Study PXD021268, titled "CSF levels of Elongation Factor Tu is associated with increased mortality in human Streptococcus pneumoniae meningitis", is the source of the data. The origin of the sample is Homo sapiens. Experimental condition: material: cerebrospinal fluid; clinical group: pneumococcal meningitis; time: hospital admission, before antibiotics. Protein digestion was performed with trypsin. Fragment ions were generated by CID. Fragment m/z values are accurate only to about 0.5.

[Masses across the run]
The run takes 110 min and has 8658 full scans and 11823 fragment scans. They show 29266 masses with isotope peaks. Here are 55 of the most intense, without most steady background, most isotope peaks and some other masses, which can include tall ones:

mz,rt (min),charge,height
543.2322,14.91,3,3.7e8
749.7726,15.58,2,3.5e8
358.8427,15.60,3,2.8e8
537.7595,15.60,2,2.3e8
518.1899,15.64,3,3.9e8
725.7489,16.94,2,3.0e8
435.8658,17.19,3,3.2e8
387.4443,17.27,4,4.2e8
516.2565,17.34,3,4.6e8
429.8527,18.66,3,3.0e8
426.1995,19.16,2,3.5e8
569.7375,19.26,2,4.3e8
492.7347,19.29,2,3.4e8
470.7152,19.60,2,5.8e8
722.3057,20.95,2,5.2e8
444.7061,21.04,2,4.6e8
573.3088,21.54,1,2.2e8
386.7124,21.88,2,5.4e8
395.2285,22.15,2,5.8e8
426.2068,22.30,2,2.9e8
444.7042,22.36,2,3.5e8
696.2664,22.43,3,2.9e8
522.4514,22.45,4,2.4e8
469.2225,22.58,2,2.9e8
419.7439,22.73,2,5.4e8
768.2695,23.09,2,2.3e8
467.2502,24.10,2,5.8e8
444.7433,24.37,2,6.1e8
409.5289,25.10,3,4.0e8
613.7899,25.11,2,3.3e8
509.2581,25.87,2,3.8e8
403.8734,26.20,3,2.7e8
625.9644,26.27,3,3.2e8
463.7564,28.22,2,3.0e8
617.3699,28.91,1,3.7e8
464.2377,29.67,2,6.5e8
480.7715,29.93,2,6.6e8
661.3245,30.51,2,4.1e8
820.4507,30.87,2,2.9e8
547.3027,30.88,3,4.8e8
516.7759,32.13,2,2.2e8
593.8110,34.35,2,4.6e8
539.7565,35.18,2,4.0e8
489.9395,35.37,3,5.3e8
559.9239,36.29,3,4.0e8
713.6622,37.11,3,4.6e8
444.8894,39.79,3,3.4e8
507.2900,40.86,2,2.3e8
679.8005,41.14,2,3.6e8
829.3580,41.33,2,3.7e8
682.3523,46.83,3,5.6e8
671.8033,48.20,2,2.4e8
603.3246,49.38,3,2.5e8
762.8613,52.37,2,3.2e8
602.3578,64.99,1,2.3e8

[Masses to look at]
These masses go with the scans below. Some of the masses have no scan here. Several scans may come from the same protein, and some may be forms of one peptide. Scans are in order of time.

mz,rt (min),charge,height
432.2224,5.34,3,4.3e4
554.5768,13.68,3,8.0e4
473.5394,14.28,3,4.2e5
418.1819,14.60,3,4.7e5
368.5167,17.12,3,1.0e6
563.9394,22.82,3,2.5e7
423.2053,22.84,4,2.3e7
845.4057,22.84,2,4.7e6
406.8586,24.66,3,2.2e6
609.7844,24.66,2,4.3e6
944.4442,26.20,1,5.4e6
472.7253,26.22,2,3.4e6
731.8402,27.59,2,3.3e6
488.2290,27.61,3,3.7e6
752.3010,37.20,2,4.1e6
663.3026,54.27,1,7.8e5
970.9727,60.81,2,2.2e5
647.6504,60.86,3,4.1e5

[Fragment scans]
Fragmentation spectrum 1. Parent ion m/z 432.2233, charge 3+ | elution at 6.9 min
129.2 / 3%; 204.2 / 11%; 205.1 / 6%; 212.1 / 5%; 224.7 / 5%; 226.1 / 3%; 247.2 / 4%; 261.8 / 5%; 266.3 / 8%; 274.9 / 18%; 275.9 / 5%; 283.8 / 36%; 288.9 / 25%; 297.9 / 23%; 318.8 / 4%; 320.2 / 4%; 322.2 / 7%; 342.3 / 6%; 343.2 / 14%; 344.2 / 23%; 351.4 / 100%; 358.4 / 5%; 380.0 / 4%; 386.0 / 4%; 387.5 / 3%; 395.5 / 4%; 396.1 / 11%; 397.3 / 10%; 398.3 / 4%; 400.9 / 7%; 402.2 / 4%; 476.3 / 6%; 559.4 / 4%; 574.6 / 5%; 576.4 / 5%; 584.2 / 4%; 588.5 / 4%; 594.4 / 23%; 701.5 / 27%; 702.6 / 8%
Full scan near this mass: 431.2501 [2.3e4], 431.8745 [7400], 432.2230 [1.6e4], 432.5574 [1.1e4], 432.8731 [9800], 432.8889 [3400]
Suggested sequence: KHQTVPQNTGGK (near certain, 99%)
Peaks accounted for: y2 +GK 204.2; y5 +NTG 476.3; y7 +PQ 701.5; y7++ 351.4; y8++ +V 400.9; b2 +KH 266.3; b5 +QTV 594.4; b5++ 297.9; y4-H2O 344.2; b5-H2O 576.4; b5-H2O++ 288.9; y7 M+1 702.6

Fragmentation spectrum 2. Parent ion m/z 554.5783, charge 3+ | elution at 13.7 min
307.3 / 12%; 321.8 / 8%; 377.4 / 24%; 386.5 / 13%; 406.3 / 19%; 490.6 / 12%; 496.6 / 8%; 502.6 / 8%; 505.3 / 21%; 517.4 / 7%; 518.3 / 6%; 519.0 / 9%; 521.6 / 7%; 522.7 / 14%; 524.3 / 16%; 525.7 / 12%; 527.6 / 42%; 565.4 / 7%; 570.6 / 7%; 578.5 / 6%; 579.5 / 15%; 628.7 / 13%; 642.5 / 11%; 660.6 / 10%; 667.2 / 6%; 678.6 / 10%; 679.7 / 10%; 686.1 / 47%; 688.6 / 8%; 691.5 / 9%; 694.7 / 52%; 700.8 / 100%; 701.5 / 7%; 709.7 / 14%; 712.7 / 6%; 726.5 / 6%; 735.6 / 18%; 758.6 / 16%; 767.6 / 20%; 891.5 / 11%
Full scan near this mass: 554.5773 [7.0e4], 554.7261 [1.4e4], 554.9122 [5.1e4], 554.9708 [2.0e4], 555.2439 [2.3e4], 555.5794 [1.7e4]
Suggested sequence: KDVM[Oxidation]QGTDEHVVC[Carbamidomethyl]K (near certain, 99%)
Peaks accounted for: y2 +C[Carbamidomethyl]K 307.3; y3 +V 406.3; y4 +V 505.3; y5 +H 642.5; y5++ 321.8; y6++ +E 386.5; y9++ +GTD 522.7; y11++ +M[Oxidation]Q 660.6; y13++ +DV 767.6; b8 891.5; b10++ +EH 579.5; b12++ +VV 678.6; b10-H2O++ 570.6; b13++ or y13-H2O++ 758.6

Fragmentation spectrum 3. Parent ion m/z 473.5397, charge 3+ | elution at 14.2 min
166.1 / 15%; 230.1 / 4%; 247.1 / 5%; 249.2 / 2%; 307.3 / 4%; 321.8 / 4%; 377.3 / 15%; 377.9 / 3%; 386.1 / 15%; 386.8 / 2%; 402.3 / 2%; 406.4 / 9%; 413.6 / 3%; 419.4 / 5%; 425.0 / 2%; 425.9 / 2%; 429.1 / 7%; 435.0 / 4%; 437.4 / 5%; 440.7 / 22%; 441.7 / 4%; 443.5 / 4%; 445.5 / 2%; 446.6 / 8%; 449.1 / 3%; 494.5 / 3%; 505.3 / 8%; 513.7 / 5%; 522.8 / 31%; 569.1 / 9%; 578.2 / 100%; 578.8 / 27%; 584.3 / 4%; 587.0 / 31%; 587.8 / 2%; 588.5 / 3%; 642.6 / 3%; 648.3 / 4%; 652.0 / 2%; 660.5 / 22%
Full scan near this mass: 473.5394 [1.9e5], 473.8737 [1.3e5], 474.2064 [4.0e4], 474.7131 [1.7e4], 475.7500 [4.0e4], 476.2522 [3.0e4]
Relative to scan 2, this peptide measures about 243.12 Da lighter. Shared peaks include scan 2's y2, y3, y4, y6++, y9++ and y11++. Shifted by that mass: scan 2's b8 to 648.3 (b6 here).
Suggested sequence: VM[Oxidation]QGTDEHVVC[Carbamidomethyl]K (near certain, 99%)
Peaks accounted for: y2 +C[Carbamidomethyl]K 307.3; y3 +V 406.4; y4 +V 505.3; y6++ +EH 386.1; y8++ +TD 494.5; y9++ +G 522.8; y10++ +Q 587.0; y11++ +M[Oxidation] 660.5; y11+++ 440.7; b2 +VM[Oxidation] 247.1; b6 648.3; y6-H2O++ 377.3

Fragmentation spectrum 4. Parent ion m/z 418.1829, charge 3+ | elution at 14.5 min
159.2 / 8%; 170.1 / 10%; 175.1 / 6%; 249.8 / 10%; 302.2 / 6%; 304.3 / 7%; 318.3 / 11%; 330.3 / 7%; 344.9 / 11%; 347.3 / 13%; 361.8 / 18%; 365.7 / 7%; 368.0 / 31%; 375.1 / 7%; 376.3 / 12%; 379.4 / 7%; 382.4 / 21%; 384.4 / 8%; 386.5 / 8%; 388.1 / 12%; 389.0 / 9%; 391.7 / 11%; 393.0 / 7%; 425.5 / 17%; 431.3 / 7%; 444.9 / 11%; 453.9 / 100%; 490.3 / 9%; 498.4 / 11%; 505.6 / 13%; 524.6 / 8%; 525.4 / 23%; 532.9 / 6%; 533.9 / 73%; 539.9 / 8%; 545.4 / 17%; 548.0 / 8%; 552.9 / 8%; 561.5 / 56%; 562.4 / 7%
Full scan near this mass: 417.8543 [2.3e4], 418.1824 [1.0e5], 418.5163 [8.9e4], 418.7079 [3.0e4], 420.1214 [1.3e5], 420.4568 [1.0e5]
Suggested sequence: WC[Carbamidomethyl]ALSHH[Carbamidomethyl]ER (likely, 65%)
Peaks accounted for: y1 +R 175.1; y2 +E 304.3; y3 +H[Carbamidomethyl] 498.4; y3++ 249.8; y4++ +H 318.3; y5++ +S 361.8; y7++ +AL 453.9; y8++ +C[Carbamidomethyl] 533.9; b2 +WC[Carbamidomethyl] 347.3; b8++ 539.9; W immonium 159.2

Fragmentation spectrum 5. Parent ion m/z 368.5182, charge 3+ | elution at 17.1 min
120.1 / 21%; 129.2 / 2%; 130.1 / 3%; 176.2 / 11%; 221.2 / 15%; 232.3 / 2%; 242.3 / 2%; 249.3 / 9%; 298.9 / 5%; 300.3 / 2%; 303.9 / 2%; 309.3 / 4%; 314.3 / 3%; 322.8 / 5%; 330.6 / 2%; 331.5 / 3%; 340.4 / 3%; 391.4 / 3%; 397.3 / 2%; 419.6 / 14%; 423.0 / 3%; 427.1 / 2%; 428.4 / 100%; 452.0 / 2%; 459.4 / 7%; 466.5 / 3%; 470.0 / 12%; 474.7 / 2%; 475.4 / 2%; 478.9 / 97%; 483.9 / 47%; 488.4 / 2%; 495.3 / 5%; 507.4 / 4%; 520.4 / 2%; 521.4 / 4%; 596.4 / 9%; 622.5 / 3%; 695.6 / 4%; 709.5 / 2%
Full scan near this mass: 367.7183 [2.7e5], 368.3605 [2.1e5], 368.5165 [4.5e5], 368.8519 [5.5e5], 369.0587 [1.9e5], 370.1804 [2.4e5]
Suggested sequence: FTC[Carbamidomethyl]VHQALK (near certain, 99%)
Peaks accounted for: y3 +ALK 331.5; y4 +Q 459.4; y5 +H 596.4; y5++ 298.9; y6 +V 695.6; y7++ +C[Carbamidomethyl] 428.4; y8++ +T 478.9; b2 +FT 249.3; b7++ 423.0; y1-H2O 129.2; y2-H2O 242.3; y8-H2O++ 470.0; b3-H2O 391.4; a2 221.2; F immonium 120.1

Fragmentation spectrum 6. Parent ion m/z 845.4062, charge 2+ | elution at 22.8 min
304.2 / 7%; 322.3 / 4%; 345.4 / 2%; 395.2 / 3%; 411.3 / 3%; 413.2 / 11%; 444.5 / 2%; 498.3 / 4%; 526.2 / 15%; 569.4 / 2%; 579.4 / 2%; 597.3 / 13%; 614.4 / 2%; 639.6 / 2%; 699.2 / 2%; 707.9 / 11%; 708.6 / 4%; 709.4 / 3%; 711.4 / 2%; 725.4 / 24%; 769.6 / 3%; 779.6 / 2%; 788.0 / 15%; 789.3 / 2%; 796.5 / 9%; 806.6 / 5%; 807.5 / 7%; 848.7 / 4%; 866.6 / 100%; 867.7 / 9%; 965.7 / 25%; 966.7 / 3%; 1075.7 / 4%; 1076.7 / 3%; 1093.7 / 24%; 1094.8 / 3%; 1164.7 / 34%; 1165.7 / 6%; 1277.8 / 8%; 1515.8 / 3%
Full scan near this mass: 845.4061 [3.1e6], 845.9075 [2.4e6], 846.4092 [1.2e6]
Suggested sequence: DC[Carbamidomethyl]HLAQVPSHTVVAR (near certain, 99%)
Peaks accounted for: y3 +VAR 345.4; y4 +V 444.5; y7 +SHT 769.6; y8 +P 866.6; y9 +V 965.7; y10 +Q 1093.7; y11 +A 1164.7; y12 +L 1277.8; y12++ 639.6; y13++ +H 707.9; y14++ +C[Carbamidomethyl] 788.0; b3 +DC[Carbamidomethyl]H 413.2; b4 +L 526.2; b5 +A 597.3; b6 +Q 725.4; b14 1515.8; y10-H2O 1075.7; b3-H2O 395.2; b5-H2O 579.4; b7-H2O 806.6; b7-NH3 807.5; a4 498.3; a5 569.4; y8 M+1 867.7; y9 M+1 966.7; y10 M+1 1094.8; y11 M+1 1165.7

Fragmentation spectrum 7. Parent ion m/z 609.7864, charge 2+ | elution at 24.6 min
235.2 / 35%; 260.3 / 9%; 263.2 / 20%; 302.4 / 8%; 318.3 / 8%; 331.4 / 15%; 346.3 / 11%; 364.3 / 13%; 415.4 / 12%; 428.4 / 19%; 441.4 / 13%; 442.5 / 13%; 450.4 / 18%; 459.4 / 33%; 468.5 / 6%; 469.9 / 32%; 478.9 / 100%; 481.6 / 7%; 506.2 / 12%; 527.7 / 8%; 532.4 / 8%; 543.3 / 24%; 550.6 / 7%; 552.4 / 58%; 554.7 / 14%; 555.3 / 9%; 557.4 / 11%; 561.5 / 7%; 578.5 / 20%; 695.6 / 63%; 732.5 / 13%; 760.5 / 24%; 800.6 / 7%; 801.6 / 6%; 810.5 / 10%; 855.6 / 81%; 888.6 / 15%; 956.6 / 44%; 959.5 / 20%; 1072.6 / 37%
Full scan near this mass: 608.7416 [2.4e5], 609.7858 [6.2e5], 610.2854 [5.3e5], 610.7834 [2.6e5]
Relative to scan 5, this peptide measures about 115.03 Da heavier. Recurring here: that scan's y3, y4, y6, y7++ and y8++. Shifted by that mass: scan 5's b2 to 364.3 (b3 here).
Suggested sequence: DFTC[Carbamidomethyl]VHQALK (near certain, 99%)
Peaks accounted for: y2 +LK 260.3; y3 +A 331.4; y4 +Q 459.4; y6 +VH 695.6; y7 +C[Carbamidomethyl] 855.6; y7++ 428.4; y8 +T 956.6; y8++ 478.9; y9++ +F 552.4; b2 +DF 263.2; b3 +T 364.3; b6 +C[Carbamidomethyl]VH 760.5; b7 +Q 888.6; b8 +A 959.5; b9 +L 1072.6; y4-H2O 441.4; y5-H2O 578.5; y8-H2O++ 469.9; b3-H2O 346.3; b4-H2O 506.2; a2 235.2; a6 732.5

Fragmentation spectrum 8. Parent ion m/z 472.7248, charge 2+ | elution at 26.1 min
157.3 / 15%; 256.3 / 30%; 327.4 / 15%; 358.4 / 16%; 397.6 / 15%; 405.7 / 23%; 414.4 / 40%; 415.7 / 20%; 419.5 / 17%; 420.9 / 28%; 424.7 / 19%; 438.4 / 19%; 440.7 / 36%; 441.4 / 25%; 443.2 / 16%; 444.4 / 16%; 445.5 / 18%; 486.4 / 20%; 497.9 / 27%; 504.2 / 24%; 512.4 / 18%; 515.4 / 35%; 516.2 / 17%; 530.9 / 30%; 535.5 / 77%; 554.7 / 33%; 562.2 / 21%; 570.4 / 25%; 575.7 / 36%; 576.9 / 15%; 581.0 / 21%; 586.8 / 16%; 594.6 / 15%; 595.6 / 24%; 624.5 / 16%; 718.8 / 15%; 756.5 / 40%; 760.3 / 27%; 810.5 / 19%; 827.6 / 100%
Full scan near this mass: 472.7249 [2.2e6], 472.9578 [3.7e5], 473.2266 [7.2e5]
Suggested sequence: AIAANEADAV (near certain, 99%)
Peaks accounted for: y5 504.2; b3 +AIA 256.3; b4 +A 327.4; b5 +N 441.4; b6 +E 570.4; b8 +AD 756.5; b9 +A 827.6; y5-H2O 486.4; b7-NH3 624.5; b9-NH3 810.5; a2 157.3

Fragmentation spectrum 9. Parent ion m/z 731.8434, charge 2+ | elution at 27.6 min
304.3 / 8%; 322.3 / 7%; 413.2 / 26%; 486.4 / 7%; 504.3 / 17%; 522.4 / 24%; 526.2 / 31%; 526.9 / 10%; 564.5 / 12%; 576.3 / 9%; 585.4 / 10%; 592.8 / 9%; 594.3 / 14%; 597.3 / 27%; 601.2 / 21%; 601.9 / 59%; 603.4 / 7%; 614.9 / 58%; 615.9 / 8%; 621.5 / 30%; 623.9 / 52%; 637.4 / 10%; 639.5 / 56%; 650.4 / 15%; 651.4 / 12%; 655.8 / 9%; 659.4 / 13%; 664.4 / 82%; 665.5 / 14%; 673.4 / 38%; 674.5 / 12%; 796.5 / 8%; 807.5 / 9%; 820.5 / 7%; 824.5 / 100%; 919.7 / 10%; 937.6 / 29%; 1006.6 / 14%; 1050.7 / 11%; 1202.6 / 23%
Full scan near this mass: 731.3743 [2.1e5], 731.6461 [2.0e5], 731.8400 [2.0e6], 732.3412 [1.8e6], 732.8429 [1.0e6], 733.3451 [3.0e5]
Against scan 6, the neutral mass is about 227.13 Da lighter. Shared peaks include scan 6's b3, b4 and b5. Shifted by that mass: that scan's y8 to 639.5 (y6 here), y11 to 937.6 (y9 here), y12 to 1050.7 (y10 here).
Suggested sequence: DC[Carbamidomethyl]HLAQVPSHTVV (near certain, 99%)
Peaks accounted for: y6 639.5; y9 +AQV 937.6; y10 +L 1050.7; b3 +DC[Carbamidomethyl]H 413.2; b4 +L 526.2; b5 +A 597.3; b7 +QV 824.5; b11++ 623.9; b12++ +V 673.4; y11-H2O++ 585.4; b7-NH3 807.5; a7 796.5

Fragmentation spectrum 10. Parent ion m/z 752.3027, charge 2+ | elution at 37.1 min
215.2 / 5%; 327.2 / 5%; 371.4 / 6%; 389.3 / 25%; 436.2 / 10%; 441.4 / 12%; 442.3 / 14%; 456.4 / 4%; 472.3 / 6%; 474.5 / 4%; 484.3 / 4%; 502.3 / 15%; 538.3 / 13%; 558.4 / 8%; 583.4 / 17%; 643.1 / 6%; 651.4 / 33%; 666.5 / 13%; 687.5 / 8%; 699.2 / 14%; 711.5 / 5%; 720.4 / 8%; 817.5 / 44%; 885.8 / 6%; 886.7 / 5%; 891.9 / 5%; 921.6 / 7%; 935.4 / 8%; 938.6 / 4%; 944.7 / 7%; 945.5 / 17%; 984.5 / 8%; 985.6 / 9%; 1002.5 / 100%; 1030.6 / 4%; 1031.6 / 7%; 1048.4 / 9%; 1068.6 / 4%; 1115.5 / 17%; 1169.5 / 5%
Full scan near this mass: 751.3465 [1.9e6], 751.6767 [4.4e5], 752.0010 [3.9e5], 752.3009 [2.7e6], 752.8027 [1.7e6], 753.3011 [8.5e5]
Suggested sequence: SDWLGQSM[Oxidation]FTC[Carbamidomethyl]R (near certain, 99%)
Peaks accounted for: y3 +TC[Carbamidomethyl]R 436.2; y4 +F 583.4; y6 +SM[Oxidation] 817.5; y7 +Q 945.5; y8 +G 1002.5; y9 +L 1115.5; y9++ 558.4; y10++ +W 651.4; b3 +SDW 389.3; b4 +L 502.3; b6 +GQ 687.5; b8 +SM[Oxidation] 921.6; b9 +F 1068.6; b10 +T 1169.5; y8-H2O 984.5; b3-H2O 371.4; b4-H2O 484.3; a4 474.5

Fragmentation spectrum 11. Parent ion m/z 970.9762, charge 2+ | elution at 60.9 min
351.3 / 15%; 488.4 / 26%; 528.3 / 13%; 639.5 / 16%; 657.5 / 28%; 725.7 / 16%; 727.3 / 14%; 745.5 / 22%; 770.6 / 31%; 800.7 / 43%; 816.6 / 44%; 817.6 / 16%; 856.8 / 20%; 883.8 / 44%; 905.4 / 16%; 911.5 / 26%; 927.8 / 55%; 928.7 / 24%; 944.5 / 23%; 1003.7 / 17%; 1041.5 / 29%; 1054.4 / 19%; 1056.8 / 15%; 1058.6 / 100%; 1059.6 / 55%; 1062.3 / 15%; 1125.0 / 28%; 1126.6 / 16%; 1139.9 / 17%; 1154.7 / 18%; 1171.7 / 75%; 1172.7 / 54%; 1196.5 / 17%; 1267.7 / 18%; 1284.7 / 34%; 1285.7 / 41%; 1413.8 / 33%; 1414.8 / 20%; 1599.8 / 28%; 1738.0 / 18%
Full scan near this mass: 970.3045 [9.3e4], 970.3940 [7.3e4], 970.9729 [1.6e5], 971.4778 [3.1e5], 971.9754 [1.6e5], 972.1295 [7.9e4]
Suggested sequence: DLIWELLNQAQEHFGK (near certain, 99%)
Peaks accounted for: y3 +FGK 351.3; y4 +H 488.4; y6 +QE 745.5; y7 +A 816.6; y8 +Q 944.5; y9 +N 1058.6; y10 +L 1171.7; y11 +L 1284.7; y12 +E 1413.8; y13 +W 1599.8; y13++ 800.7; b4 528.3; b5 +E 657.5; b6 +L 770.6; b14 1738.0; y9-NH3 1041.5; y10-NH3 1154.7; y11-NH3 1267.7; b5-H2O 639.5; y7 M+1 817.6; y9 M+1 1059.6; y10 M+1 1172.7; y12 M+1 1414.8

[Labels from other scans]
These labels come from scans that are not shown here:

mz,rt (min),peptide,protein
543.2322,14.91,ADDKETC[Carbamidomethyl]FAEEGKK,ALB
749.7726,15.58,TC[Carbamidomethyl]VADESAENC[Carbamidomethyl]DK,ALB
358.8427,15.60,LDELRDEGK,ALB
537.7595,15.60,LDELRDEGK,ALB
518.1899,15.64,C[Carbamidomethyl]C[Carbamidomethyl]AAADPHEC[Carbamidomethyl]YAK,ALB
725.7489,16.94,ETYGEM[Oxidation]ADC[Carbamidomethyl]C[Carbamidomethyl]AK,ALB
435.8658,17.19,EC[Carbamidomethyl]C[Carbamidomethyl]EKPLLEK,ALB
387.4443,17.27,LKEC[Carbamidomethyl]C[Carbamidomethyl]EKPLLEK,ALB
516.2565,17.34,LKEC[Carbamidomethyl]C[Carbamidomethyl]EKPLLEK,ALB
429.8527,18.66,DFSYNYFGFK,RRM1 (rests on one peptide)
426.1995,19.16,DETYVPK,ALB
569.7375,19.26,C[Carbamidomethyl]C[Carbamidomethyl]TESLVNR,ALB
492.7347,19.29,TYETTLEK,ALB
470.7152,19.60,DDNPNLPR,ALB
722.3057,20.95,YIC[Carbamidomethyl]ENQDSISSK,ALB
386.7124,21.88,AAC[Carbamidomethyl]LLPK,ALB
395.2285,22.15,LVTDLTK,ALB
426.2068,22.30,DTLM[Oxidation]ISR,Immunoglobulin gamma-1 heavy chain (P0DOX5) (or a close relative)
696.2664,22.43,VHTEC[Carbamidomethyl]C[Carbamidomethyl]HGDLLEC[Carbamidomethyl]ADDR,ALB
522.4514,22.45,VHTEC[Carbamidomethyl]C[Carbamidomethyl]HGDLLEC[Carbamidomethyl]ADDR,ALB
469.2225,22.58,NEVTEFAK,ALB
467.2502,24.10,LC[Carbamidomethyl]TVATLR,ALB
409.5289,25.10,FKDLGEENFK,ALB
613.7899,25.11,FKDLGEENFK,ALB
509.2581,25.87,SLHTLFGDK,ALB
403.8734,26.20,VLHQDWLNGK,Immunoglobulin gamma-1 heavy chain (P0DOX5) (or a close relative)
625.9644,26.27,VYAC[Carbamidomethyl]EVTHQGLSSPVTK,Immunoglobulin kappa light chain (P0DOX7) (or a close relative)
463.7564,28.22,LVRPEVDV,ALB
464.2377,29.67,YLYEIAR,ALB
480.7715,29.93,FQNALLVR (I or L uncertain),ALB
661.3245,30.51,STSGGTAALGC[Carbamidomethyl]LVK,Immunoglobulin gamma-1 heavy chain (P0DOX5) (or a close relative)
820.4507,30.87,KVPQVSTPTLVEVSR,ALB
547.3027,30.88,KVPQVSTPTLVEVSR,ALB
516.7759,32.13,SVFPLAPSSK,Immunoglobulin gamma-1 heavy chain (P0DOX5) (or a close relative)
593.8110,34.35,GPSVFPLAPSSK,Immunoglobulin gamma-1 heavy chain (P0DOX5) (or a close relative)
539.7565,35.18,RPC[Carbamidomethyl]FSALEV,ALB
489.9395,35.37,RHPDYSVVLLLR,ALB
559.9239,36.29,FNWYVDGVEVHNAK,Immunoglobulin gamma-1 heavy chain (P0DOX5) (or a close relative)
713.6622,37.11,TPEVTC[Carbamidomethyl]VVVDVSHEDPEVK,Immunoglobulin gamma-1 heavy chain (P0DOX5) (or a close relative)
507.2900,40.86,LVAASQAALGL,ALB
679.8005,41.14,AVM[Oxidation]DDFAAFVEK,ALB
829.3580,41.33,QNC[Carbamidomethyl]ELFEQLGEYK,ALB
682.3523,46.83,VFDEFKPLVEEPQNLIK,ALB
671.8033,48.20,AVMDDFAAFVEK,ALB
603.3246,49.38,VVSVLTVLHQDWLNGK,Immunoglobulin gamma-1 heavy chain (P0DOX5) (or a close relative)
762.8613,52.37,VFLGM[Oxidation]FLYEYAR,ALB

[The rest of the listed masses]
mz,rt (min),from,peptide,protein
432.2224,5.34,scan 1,KHQTVPQNTGGK,TF
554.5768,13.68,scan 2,KDVM[Oxidation]QGTDEHVVC[Carbamidomethyl]K,IGHM
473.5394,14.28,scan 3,VM[Oxidation]QGTDEHVVC[Carbamidomethyl]K,IGHM
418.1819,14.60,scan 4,WC[Carbamidomethyl]ALSHH[Carbamidomethyl]ER (uncertain),"TF, if the peptide is right"
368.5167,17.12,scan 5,FTC[Carbamidomethyl]VHQALK,SERPING1
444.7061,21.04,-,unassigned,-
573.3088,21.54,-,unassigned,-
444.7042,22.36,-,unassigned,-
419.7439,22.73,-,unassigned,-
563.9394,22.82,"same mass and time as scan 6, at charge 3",DC[Carbamidomethyl]HLAQVPSHTVVAR,TF
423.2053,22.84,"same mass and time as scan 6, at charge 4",DC[Carbamidomethyl]HLAQVPSHTVVAR,TF
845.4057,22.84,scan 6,DC[Carbamidomethyl]HLAQVPSHTVVAR,TF
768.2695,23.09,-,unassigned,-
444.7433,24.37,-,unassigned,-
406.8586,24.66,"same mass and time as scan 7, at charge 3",DFTC[Carbamidomethyl]VHQALK,SERPING1
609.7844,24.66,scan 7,DFTC[Carbamidomethyl]VHQALK,SERPING1
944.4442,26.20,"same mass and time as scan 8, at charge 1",AIAANEADAV,TF
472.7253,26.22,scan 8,AIAANEADAV,TF
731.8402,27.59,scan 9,DC[Carbamidomethyl]HLAQVPSHTVV,TF
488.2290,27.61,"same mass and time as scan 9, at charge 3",DC[Carbamidomethyl]HLAQVPSHTVV,TF
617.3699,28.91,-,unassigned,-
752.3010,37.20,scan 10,SDWLGQSM[Oxidation]FTC[Carbamidomethyl]R,IGHM
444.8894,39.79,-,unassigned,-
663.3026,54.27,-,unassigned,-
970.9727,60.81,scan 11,DLIWELLNQAQEHFGK,TF
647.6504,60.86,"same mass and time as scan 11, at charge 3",DLIWELLNQAQEHFGK,TF
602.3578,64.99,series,"likely an ethoxylated polymer, in a series 44.026 Da apart in neutral mass",-

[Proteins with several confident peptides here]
- Scans 1, 6, 8, 9 and 11: 5 peptides of Serotransferrin (TF, P02787). These scans cover residues 70-79, 259-273, 280-295 and 553-564 of its 698 residues. Scan 4 may belong here too.
- Scans 2, 3 and 10: 3 peptides of Immunoglobulin heavy constant mu (IGHM, P01871). These scans cover residues 76-89 and 187-198 of its 474 residues.
- Scans 5 and 7: 2 peptides of Plasma protease C1 inhibitor (SERPING1, P05155). These scans cover residues 202-211 of its 500 residues.